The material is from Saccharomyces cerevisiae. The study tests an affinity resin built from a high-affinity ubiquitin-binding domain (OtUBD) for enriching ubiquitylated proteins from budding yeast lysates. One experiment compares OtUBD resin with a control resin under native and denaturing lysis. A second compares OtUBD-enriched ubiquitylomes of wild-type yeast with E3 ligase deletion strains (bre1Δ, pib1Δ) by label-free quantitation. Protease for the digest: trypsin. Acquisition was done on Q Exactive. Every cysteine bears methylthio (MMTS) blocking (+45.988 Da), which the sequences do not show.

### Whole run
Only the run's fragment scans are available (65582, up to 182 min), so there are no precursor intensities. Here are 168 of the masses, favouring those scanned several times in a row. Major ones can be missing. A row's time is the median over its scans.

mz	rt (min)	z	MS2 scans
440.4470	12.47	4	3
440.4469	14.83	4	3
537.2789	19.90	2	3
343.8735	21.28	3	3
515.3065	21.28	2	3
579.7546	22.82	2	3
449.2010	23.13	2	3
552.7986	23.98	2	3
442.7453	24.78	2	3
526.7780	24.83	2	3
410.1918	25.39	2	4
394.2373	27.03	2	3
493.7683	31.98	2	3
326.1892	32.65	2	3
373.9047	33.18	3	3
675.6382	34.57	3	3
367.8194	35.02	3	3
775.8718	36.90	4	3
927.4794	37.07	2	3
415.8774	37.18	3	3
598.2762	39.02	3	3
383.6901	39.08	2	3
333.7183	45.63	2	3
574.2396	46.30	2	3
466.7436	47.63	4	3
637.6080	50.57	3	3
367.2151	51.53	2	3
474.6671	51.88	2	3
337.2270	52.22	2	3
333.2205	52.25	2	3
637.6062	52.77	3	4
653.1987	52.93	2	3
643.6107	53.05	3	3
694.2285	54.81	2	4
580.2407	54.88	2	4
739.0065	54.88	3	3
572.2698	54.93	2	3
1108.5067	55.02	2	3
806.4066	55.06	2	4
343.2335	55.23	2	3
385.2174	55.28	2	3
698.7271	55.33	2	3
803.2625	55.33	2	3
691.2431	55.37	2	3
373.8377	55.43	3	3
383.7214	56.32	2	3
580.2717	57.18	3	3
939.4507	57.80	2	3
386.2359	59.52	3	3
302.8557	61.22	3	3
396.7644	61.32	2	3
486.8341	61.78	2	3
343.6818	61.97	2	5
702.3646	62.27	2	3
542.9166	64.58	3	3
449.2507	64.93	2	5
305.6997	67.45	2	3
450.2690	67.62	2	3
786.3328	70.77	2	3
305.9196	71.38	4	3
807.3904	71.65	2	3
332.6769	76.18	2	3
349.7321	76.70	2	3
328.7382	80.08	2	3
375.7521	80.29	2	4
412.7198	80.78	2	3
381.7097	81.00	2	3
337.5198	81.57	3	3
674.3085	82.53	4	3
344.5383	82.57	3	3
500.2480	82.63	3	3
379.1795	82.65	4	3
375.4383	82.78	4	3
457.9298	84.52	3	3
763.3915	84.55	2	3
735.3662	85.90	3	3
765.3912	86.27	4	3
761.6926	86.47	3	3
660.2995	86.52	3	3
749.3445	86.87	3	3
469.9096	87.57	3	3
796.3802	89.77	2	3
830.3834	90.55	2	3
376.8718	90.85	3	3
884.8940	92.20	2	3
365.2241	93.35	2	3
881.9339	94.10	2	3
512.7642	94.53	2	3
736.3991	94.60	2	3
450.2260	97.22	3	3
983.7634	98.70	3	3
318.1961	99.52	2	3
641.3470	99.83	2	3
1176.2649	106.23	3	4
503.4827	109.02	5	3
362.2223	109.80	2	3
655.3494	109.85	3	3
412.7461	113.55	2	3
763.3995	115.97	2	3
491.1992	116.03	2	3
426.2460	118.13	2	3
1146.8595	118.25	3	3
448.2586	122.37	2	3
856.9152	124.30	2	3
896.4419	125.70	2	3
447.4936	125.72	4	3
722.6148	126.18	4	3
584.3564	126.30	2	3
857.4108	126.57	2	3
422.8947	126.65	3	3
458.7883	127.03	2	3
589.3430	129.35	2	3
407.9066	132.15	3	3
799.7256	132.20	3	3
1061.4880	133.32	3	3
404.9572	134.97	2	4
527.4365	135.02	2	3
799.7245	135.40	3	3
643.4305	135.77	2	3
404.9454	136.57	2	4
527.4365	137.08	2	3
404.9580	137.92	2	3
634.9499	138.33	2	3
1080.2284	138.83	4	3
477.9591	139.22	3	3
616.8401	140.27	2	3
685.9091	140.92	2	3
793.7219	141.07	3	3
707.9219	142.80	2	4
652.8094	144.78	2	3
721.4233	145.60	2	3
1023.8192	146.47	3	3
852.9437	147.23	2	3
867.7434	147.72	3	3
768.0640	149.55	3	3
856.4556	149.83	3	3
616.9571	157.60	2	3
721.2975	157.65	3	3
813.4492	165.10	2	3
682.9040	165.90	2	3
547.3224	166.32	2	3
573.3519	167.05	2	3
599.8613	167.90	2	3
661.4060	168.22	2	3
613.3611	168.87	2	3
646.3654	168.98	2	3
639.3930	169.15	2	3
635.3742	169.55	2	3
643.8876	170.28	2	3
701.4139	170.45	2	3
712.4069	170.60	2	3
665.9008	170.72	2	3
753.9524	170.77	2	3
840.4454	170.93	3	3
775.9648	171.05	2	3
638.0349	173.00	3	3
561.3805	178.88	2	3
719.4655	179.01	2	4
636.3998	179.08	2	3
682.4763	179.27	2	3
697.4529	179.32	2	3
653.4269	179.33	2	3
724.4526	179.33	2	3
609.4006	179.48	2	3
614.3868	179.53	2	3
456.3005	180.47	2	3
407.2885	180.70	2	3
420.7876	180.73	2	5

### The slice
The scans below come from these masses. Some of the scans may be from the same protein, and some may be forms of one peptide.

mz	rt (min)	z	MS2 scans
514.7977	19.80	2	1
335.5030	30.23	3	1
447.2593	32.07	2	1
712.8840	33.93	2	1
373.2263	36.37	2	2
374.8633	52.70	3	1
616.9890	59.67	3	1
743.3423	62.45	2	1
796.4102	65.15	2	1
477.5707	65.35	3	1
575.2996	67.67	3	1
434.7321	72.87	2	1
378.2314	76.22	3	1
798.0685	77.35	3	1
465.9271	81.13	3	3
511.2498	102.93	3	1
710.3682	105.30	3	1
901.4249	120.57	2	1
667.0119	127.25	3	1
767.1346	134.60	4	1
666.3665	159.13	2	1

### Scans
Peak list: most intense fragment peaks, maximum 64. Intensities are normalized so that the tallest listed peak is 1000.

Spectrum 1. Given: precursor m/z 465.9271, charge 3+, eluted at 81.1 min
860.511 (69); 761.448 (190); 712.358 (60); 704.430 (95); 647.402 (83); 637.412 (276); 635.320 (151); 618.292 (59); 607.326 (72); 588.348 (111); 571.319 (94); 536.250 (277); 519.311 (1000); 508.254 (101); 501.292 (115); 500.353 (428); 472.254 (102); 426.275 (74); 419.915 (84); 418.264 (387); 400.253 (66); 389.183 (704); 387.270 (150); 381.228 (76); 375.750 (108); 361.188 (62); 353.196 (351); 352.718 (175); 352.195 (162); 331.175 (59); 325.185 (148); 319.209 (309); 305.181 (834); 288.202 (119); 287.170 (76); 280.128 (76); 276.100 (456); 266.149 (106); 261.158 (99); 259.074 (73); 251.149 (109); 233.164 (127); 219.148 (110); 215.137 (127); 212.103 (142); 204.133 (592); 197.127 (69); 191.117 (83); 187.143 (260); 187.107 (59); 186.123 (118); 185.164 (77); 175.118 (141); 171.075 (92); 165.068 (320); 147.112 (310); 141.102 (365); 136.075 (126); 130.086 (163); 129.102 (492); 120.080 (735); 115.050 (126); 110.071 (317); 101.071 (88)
Peptide candidates:
* GGM(+15.99)QIFVKTLTGK: 0.99
Assignments: {"147.112": "y(1)", "204.133": "y(2)", "305.181": "y(3)", "418.264": "y(4)", "519.311": "y(5)", "647.402": "y(6)", "115.050": "b(2)", "129.102": "y(1)-H2O", "130.086": "y(1)-NH3", "186.123": "y(2)-H2O", "187.107": "y(2)-NH3", "287.170": "y(3)-H2O", "400.253": "y(4)-H2O", "389.183": "int M(+15.99)QI", "536.250": "int M(+15.99)QIF", "101.071": "Q immonium", "120.080": "F immonium"}

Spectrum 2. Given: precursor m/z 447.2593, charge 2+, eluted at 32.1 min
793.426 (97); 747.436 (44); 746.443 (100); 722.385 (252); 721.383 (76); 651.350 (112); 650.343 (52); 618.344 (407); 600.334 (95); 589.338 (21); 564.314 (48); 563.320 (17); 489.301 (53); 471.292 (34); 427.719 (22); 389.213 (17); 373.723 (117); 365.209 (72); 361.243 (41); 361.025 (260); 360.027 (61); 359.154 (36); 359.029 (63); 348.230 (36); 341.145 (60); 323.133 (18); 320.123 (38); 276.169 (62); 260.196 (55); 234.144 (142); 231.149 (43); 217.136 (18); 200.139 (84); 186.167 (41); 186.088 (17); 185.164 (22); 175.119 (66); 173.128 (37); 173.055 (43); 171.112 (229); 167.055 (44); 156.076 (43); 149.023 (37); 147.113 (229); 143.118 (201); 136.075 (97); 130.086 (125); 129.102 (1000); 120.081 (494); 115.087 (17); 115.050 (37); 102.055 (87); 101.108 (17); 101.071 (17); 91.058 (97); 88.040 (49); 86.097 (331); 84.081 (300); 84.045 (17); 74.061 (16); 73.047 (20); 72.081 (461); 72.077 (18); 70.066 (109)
Peptide candidates:
* FKEQTLK: 0.98
Assignments: {"147.113": "y(1)", "260.196": "y(2)", "361.243": "y(3)", "489.301": "y(4)", "618.344": "y(5)", "746.443": "y(6)", "373.723": "y(6)++", "276.169": "b(2)", "129.102": "y(1)-H2O", "130.086": "y(1)-NH3", "471.292": "y(4)-H2O", "600.334": "y(5)-H2O", "365.209": "y(6)-NH3++", "341.145": "int EQT-H2O", "359.154": "int EQT", "74.061": "T immonium", "84.045": "E-H2O immonium", "84.081": "K-NH3 immonium", "86.097": "L/I immonium", "101.071": "Q immonium", "101.108": "K immonium", "102.055": "E immonium", "120.081": "F immonium"}

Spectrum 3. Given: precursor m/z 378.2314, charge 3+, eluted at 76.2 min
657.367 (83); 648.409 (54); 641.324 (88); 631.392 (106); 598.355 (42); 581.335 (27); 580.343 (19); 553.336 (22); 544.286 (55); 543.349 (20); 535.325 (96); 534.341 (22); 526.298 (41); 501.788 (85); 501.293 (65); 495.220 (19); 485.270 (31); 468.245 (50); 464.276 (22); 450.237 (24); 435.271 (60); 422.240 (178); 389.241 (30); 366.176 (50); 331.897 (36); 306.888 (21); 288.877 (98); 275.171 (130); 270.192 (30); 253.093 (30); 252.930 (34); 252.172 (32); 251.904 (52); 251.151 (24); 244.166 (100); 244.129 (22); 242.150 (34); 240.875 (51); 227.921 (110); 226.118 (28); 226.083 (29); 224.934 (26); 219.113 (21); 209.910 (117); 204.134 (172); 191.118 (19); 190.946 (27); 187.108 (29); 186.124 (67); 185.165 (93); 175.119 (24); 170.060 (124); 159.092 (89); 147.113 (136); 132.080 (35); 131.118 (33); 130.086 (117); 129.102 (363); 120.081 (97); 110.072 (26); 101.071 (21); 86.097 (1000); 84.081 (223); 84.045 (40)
Peptide candidates: unknown

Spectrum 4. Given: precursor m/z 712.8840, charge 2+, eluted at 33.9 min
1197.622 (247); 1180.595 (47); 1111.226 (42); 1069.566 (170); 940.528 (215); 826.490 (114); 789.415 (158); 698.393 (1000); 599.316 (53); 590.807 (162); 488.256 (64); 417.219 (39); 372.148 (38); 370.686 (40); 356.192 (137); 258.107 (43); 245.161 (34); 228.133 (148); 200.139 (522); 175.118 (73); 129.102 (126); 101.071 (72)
Peptide candidates:
* NIQENKPLAQNR: 0.99
Assignments: {"175.118": "y(1)", "417.219": "y(3)", "488.256": "y(4)", "698.393": "y(6)", "826.490": "y(7)", "940.528": "y(8)", "1069.566": "y(9)", "1197.622": "y(10)", "599.316": "y(10)++", "228.133": "b(2)", "356.192": "b(3)", "1180.595": "y(10)-NH3", "590.807": "y(10)-NH3++", "200.139": "a(2)", "258.107": "int QE", "372.148": "int QEN", "101.071": "Q immonium"}

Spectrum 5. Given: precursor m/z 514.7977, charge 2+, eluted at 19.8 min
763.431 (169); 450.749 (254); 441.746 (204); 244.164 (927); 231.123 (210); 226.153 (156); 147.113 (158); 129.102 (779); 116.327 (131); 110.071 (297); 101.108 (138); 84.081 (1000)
Peptide candidates:
* KHDKLYPK: 0.99
Assignments: {"147.113": "y(1)", "244.164": "y(2)", "763.431": "y(6)", "450.749": "y(7)++", "441.746": "b(7)++", "129.102": "y(1)-H2O", "226.153": "y(2)-H2O", "101.108": "a(1)", "84.081": "K-NH3 immonium", "110.071": "H immonium"}

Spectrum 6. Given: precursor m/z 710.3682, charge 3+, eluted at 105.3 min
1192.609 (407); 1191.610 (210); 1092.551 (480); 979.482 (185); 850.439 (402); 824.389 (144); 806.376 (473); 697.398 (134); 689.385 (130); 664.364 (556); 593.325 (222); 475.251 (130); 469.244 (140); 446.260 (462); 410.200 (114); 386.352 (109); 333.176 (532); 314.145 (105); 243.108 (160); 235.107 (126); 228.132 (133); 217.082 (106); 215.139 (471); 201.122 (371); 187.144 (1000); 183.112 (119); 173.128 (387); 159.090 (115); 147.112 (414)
Peptide candidates: no confident match

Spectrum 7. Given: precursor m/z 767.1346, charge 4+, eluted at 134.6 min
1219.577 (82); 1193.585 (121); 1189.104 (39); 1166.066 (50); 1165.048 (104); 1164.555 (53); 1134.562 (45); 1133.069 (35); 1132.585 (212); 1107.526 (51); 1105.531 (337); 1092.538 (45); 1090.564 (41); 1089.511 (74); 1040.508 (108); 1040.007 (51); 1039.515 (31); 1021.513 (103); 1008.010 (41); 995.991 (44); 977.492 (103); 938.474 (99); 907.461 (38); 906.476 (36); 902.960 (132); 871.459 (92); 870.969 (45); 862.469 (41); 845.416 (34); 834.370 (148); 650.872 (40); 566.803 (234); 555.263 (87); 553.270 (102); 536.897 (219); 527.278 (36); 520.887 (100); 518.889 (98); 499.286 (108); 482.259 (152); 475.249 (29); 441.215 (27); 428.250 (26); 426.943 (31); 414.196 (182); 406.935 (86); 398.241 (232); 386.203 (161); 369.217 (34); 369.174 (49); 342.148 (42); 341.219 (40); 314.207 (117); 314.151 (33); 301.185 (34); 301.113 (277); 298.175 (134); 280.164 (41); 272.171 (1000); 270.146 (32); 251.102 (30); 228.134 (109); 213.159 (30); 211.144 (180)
Peptide candidates:
* GENLLPLSYSDAPIM(+15.99)ISDHRPVYAAYR picked at isotope +1: 0.90
Assignments: {"1132.585": "y(9)", "566.803": "y(9)++", "902.960": "y(15)++", "938.474": "y(16)++", "995.991": "y(17)++", "1039.515": "y(18)++", "1164.555": "y(20)++", "301.113": "b(3)", "414.196": "b(4)", "527.278": "b(5)", "845.416": "y(14)-H2O++", "906.476": "y(16)-CH4SO++", "386.203": "a(4)", "499.286": "a(5)", "280.164": "int PLS-H2O", "298.175": "int PLS", "341.219": "int NLL", "1165.048": "y(20)++ isotope"}

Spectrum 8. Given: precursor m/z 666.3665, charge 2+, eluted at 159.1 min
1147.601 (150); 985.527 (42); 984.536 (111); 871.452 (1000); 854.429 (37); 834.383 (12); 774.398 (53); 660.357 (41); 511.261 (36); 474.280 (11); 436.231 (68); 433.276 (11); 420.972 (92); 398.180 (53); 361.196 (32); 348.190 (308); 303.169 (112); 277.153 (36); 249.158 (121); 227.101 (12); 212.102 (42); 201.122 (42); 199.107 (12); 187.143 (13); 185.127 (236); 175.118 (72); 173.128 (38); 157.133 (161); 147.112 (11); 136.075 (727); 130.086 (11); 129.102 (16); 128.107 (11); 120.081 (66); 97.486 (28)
Peptide candidates:
* ALYIPNWIWR: 0.99
Assignments: {"175.118": "y(1)", "361.196": "y(2)", "474.280": "y(3)", "660.357": "y(4)", "774.398": "y(5)", "871.452": "y(6)", "436.231": "y(6)++", "984.536": "y(7)", "1147.601": "y(8)", "185.127": "b(2)", "348.190": "b(3)", "854.429": "y(6)-NH3", "157.133": "a(2)", "212.102": "int PN", "249.158": "int LY-CO", "277.153": "int LY", "398.180": "int PNW", "511.261": "int IPNW", "136.075": "Y immonium"}

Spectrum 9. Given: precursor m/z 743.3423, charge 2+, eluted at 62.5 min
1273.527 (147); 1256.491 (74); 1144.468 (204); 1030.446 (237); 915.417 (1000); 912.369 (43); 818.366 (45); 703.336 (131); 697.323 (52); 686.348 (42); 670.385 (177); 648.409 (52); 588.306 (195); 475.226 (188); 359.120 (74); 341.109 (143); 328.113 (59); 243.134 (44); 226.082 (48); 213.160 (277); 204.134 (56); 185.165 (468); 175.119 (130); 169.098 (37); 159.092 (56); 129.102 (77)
Peptide candidates:
* VLENDPDDIANDR: 0.99
Assignments: {"175.119": "y(1)", "475.226": "y(4)", "588.306": "y(5)", "703.336": "y(6)", "818.366": "y(7)", "915.417": "y(8)", "1030.446": "y(9)", "1273.527": "y(11)", "213.160": "b(2)", "1256.491": "y(11)-NH3", "185.165": "a(2)", "243.134": "int LE", "328.113": "int DPD", "341.109": "int END-H2O", "359.120": "int END"}

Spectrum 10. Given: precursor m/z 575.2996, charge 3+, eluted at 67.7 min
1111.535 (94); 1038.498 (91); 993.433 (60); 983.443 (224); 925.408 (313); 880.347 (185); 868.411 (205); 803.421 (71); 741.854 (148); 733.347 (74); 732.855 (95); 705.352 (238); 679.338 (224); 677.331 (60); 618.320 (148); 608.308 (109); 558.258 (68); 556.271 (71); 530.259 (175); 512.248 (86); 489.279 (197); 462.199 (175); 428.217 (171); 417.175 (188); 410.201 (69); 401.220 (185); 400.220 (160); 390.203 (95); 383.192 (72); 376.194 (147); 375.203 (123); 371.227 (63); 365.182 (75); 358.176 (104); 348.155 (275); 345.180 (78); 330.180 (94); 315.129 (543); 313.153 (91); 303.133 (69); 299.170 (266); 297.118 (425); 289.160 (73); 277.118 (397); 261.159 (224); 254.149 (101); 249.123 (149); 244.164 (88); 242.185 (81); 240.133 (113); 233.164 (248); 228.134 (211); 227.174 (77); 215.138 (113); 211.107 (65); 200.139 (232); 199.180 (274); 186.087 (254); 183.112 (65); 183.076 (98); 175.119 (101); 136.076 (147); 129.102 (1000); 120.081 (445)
Peptide candidates:
* LKELEKDYSELSNR: 0.99
Assignments: {"175.119": "y(1)", "289.160": "y(2)", "376.194": "y(3)", "489.279": "y(4)", "618.320": "y(5)", "705.352": "y(6)", "868.411": "y(7)", "983.443": "y(8)", "1111.535": "y(9)", "556.271": "y(9)++", "677.331": "y(11)++", "741.854": "y(12)++", "242.185": "b(2)", "371.227": "b(3)", "732.855": "y(12)-H2O++", "733.347": "y(12)-NH3++", "136.076": "Y immonium"}

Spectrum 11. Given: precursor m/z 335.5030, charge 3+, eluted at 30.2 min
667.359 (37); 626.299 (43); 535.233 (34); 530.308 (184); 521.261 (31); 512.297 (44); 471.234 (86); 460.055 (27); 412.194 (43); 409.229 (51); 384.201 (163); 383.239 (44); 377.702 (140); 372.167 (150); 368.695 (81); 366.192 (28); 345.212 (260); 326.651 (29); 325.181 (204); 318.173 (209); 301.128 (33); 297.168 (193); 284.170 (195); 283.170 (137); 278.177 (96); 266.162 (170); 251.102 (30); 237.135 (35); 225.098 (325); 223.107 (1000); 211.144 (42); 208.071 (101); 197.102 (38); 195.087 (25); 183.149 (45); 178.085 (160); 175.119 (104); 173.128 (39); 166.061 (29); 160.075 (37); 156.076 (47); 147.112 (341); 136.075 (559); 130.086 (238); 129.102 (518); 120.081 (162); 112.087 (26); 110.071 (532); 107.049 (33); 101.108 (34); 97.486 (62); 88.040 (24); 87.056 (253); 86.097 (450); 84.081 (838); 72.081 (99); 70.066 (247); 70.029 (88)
Peptide candidates:
* SYSHFVHK: 0.99
Assignments: {"147.112": "y(1)", "284.170": "y(2)", "383.239": "y(3)", "530.308": "y(4)", "667.359": "y(5)", "377.702": "y(6)++", "251.102": "b(2)", "129.102": "y(1)-H2O", "130.086": "y(1)-NH3", "266.162": "y(2)-H2O", "512.297": "y(4)-H2O", "368.695": "y(6)-H2O++", "223.107": "a(2)", "372.167": "int SHF", "384.201": "int HFV", "471.234": "int SHFV", "521.261": "int HFVH", "72.081": "V immonium", "84.081": "K-NH3 immonium", "101.108": "K immonium", "110.071": "H immonium", "120.081": "F immonium", "136.075": "Y immonium"}

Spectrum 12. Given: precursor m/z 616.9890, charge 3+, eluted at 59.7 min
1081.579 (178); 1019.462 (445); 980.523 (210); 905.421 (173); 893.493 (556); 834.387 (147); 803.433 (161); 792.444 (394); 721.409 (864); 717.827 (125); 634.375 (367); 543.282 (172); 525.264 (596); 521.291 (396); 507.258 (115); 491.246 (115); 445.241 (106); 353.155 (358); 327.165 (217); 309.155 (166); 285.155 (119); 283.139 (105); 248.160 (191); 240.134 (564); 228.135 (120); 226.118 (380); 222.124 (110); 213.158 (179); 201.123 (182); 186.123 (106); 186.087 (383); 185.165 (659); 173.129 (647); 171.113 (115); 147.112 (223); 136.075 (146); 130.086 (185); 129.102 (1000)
Peptide candidates:
* EKSPTPQTSTASLSSVTK: 0.99
Assignments: {"147.112": "y(1)", "248.160": "y(2)", "521.291": "y(5)", "634.375": "y(6)", "721.409": "y(7)", "792.444": "y(8)", "893.493": "y(9)", "980.523": "y(10)", "1081.579": "y(11)", "129.102": "y(1)-H2O", "130.086": "y(1)-NH3", "240.134": "b(2)-H2O", "327.165": "b(3)-H2O", "525.264": "b(5)-H2O", "173.129": "int SL-CO", "201.123": "int SL", "226.118": "int PQ"}
Probable co-eluting peptide: VLNADLDGETGK, 2+, precursor 616.31. Ions: b(2) 213.158, y(5) 491.246, y(8) 834.387, y(9) 905.421, y(10) 1019.462

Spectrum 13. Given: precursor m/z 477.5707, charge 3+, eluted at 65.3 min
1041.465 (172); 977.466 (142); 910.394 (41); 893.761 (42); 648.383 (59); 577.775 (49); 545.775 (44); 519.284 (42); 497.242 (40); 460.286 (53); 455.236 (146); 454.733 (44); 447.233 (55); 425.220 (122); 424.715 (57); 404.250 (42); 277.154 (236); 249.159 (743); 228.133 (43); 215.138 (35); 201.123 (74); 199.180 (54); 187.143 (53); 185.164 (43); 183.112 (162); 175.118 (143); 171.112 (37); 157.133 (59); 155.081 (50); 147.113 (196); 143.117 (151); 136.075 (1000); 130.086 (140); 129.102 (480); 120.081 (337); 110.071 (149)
Peptide candidates:
* IYINNFM(+15.99)DKEK: 0.99
Assignments: {"147.113": "y(1)", "404.250": "y(3)", "1041.465": "y(8)", "577.775": "y(9)++", "277.154": "b(2)", "129.102": "y(1)-H2O", "130.086": "y(1)-NH3", "910.394": "y(7)-NH3", "977.466": "y(8)-CH4SO", "545.775": "y(9)-CH4SO++", "249.159": "a(2)", "228.133": "int IN", "120.081": "F immonium", "136.075": "Y immonium"}

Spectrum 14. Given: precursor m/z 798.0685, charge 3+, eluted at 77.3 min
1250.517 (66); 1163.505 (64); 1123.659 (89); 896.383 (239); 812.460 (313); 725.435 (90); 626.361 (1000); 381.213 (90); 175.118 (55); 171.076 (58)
Peptide candidates:
* TNVTHNNDPSTSPTISVPPGVTR picked at isotope +1: 0.90
Assignments: {"175.118": "y(1)", "626.361": "y(6)", "725.435": "y(7)", "812.460": "y(8)", "896.383": "b(8)", "1163.505": "b(11)-H2O", "381.213": "int SVPP"}

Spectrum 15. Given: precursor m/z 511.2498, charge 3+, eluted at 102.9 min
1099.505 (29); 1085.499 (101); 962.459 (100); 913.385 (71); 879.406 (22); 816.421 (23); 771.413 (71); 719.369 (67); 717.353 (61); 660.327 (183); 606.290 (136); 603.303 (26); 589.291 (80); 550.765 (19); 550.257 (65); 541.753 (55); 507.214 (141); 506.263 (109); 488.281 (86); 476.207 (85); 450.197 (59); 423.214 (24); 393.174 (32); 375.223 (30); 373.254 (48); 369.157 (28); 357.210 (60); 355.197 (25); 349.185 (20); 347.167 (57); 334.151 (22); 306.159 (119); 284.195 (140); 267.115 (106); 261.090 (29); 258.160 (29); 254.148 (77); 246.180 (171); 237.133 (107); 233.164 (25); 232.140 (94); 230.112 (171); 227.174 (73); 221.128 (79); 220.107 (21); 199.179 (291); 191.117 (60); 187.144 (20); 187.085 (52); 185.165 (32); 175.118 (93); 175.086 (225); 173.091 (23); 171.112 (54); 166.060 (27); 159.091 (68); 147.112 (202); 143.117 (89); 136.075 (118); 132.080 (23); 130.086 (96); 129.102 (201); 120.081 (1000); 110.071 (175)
Peptide candidates:
* FWVHNDNLMEVK: 0.99
Assignments: {"147.112": "y(1)", "246.180": "y(2)", "375.223": "y(3)", "506.263": "y(4)", "962.459": "y(8)", "1099.505": "y(9)", "550.257": "y(9)++", "334.151": "b(2)", "913.385": "b(7)", "129.102": "y(1)-H2O", "130.086": "y(1)-NH3", "357.210": "y(3)-H2O", "541.753": "y(9)-NH3++", "306.159": "a(2)", "423.214": "int WVH", "110.071": "H immonium", "120.081": "F immonium", "159.091": "W immonium"}

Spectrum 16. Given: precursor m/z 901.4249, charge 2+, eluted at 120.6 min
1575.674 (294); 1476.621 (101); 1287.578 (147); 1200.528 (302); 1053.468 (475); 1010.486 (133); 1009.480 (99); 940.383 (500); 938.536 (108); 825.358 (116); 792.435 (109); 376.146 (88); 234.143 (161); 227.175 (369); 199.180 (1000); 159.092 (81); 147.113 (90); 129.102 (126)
Peptide candidates:
* LISSNSFIDDDDFVSK: 0.99
Assignments: {"147.113": "y(1)", "234.143": "y(2)", "825.358": "y(7)", "940.383": "y(8)", "1053.468": "y(9)", "1200.528": "y(10)", "1287.578": "y(11)", "1575.674": "y(14)", "227.175": "b(2)", "129.102": "y(1)-H2O", "199.180": "a(2)", "376.146": "int SSNS"}

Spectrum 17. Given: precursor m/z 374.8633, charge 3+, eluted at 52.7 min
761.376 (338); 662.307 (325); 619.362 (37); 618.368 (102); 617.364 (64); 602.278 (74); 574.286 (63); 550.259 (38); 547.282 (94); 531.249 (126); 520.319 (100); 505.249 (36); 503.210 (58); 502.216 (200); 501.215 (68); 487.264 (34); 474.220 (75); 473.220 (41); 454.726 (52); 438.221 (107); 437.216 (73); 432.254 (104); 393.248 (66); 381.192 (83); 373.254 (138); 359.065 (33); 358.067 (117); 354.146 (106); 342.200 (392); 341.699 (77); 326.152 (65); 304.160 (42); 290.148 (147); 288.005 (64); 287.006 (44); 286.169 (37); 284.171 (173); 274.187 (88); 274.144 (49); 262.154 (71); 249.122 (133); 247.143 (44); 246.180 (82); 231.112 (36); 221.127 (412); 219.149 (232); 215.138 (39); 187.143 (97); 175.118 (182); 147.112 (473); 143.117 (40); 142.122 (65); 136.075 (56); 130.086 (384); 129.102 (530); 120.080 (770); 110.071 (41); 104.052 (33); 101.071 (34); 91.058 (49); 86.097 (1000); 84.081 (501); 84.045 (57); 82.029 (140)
Peptide candidates:
* ITFVDDKER: 0.99
Assignments: {"175.118": "y(1)", "304.160": "y(2)", "432.254": "y(3)", "547.282": "y(4)", "274.144": "y(4)++", "662.307": "y(5)", "761.376": "y(6)", "381.192": "y(6)++", "454.726": "y(7)++", "505.249": "y(8)++", "215.138": "b(2)", "187.143": "a(2)", "84.045": "E-H2O immonium", "84.081": "K-NH3 immonium", "86.097": "L/I immonium", "120.080": "F immonium"}

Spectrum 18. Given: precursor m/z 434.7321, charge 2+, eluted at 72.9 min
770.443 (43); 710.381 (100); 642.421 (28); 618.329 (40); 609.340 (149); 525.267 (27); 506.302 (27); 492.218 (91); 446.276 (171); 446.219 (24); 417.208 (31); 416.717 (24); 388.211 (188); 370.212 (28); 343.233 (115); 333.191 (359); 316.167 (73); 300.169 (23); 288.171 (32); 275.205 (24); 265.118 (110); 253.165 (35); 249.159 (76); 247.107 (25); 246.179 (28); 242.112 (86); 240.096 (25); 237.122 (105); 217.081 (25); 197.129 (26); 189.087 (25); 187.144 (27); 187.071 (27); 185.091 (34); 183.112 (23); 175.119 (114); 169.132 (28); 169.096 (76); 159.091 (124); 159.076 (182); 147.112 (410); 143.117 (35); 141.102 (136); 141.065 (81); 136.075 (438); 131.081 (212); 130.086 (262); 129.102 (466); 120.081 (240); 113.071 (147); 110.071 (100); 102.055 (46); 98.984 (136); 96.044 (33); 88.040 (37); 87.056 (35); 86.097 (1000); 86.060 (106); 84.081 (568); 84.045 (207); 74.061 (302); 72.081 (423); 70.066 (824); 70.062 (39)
Peptide candidates:
* GTTYIWK: 0.99
Assignments: {"147.112": "y(1)", "333.191": "y(2)", "446.276": "y(3)", "609.340": "y(4)", "710.381": "y(5)", "159.076": "b(2)", "129.102": "y(1)-H2O", "130.086": "y(1)-NH3", "316.167": "y(2)-NH3", "141.065": "b(2)-H2O", "242.112": "b(3)-H2O", "131.081": "a(2)", "237.122": "int TY-CO", "247.107": "int TY-H2O", "265.118": "int TY", "300.169": "int IW", "74.061": "T immonium", "84.081": "K-NH3 immonium", "86.097": "L/I immonium", "136.075": "Y immonium", "159.091": "W immonium"}

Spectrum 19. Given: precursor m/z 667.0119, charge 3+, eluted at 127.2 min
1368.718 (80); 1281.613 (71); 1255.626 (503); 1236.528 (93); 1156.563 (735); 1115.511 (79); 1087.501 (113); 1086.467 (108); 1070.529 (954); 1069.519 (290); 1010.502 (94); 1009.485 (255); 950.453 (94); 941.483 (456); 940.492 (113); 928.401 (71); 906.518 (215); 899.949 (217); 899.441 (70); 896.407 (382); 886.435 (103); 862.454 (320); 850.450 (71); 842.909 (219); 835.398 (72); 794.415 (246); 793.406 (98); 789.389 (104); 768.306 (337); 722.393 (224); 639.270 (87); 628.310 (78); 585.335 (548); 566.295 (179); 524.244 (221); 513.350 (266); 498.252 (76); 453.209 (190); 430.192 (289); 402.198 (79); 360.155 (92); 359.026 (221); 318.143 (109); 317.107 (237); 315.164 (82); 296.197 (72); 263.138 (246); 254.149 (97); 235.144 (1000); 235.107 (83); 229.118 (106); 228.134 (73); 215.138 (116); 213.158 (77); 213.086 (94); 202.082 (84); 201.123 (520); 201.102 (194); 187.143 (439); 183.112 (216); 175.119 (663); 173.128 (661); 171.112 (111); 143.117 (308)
Peptide candidates:
* VTIDSNIVFIKEDSFDR picked at isotope +1: 0.99
Assignments: {"175.119": "y(1)", "524.244": "y(4)", "639.270": "y(5)", "768.306": "y(6)", "896.407": "y(7)", "1009.485": "y(8)", "1156.563": "y(9)", "1255.626": "y(10)", "628.310": "y(10)++", "1368.718": "y(11)", "842.909": "y(14)++", "899.441": "y(15)++", "201.123": "b(2)", "183.112": "b(2)-H2O", "296.197": "b(3)-H2O", "498.252": "b(5)-H2O", "173.128": "a(2)", "315.164": "int SNI", "317.107": "int DSN", "430.192": "int IDSN", "899.949": "y(15)++ isotope"}

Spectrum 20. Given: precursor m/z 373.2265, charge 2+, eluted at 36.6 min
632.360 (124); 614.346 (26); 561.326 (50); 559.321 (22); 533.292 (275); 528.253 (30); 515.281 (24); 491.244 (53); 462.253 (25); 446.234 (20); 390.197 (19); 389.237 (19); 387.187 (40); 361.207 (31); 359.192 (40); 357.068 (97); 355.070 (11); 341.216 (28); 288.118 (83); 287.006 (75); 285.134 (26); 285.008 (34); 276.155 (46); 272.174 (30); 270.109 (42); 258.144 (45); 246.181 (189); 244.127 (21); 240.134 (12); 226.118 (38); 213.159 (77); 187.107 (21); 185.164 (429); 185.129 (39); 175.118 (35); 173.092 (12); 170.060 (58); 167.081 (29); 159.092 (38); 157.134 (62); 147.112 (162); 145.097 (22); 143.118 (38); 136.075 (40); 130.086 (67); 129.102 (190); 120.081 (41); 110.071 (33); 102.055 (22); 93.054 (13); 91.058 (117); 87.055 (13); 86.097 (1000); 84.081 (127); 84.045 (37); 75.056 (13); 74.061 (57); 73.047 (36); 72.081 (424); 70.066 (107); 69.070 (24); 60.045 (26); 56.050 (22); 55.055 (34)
Peptide candidates:
* LVATDVK: 0.95
Assignments: {"147.112": "y(1)", "246.181": "y(2)", "361.207": "y(3)", "462.253": "y(4)", "533.292": "y(5)", "632.360": "y(6)", "213.159": "b(2)", "129.102": "y(1)-H2O", "130.086": "y(1)-NH3", "515.281": "y(5)-H2O", "258.144": "y(5)-H2O++", "614.346": "y(6)-H2O", "185.164": "a(2)", "145.097": "int AT-CO", "173.092": "int AT", "270.109": "int ATD-H2O", "288.118": "int ATD", "387.187": "int VATD", "72.081": "V immonium", "74.061": "T immonium", "84.081": "K-NH3 immonium", "86.097": "L/I immonium"}

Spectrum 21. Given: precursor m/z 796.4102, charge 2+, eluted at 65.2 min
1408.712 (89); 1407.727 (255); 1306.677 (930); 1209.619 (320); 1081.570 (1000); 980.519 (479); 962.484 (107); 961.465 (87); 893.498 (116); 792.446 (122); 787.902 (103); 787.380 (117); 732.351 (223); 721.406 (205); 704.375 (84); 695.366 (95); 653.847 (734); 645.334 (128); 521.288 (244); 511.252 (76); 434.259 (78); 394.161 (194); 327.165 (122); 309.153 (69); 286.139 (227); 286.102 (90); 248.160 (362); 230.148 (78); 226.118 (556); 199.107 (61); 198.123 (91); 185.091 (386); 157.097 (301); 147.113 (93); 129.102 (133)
Against scan 12, this peptide measures about 257.14 Da lighter. Recurring here: scan 12's y(1), y(2), y(5), y(7), y(8), y(9), y(10) and y(11).
Peptide candidates:
* SPTPQTSTASLSSVTK: 0.99
Assignments: {"147.113": "y(1)", "248.160": "y(2)", "434.259": "y(4)", "521.288": "y(5)", "721.406": "y(7)", "792.446": "y(8)", "893.498": "y(9)", "980.519": "y(10)", "1081.570": "y(11)", "1209.619": "y(12)", "1306.677": "y(13)", "653.847": "y(13)++", "1407.727": "y(14)", "704.375": "y(14)++", "185.091": "b(2)", "286.139": "b(3)", "511.252": "b(5)", "129.102": "y(1)-H2O", "230.148": "y(2)-H2O", "645.334": "y(13)-NH3++", "695.366": "y(14)-H2O++", "157.097": "a(2)", "787.902": "p-NH3++", "198.123": "int PQ-CO", "199.107": "int PT", "226.118": "int PQ", "309.153": "int TPQ-H2O", "327.165": "int TPQ"}

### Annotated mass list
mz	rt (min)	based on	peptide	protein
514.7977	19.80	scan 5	KHDKLYPK	VTC2
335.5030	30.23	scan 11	SYSHFVHK	SKI8
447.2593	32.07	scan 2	FKEQTLK	VTC2
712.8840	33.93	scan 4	NIQENKPLAQNR	INP53
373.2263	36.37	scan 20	LVATDVK	SKI8
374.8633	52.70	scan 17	ITFVDDKER	INP53
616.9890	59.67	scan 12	EKSPTPQTSTASLSSVTK	INP53
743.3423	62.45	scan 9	VLENDPDDIANDR	YMR253C
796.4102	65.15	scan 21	SPTPQTSTASLSSVTK	INP53
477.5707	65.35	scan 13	IYINNFM(+15.99)DKEK	INP53
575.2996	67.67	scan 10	LKELEKDYSELSNR	SHE3
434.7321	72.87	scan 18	GTTYIWK	SKI8
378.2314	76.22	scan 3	unlabelled	-
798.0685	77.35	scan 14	TNVTHNNDPSTSPTISVPPGVTR picked at isotope +1	SHE3
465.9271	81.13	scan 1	GGM(+15.99)QIFVKTLTGK	UBI4
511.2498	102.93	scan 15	FWVHNDNLMEVK	VTC2
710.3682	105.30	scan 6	unlabelled	-
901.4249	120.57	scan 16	LISSNSFIDDDDFVSK	INP53
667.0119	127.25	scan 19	VTIDSNIVFIKEDSFDR picked at isotope +1	VTC2
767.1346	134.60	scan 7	GENLLPLSYSDAPIM(+15.99)ISDHRPVYAAYR picked at isotope +1	INP53
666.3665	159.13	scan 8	ALYIPNWIWR	ERD2

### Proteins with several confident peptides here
- Scans 2, 5, 15 and 19: 4 peptides of Vacuolar transporter chaperone complex subunit 2 (VTC2, P43585). These scans cover residues 131-138, 208-219, 359-365 and 419-435 of its 828 residues.
- Scans 4, 7, 12, 13, 16, 17 and 21: 7 peptides of Polyphosphatidylinositol phosphatase INP53 (INP53, Q12271). These scans cover residues 449-464, 512-522, 831-857, 860-868 and 984-1013 of its 1107 residues.
- Scans 10 and 14: 2 peptides of SWI5-dependent HO expression protein 3 (SHE3, P38272). These scans cover residues 109-122 and 383-405 of its 425 residues.
- Scans 11, 18 and 20: 3 peptides of Antiviral protein SKI8 (SKI8, Q02793). These scans cover residues 55-62 and 141-154 of its 397 residues.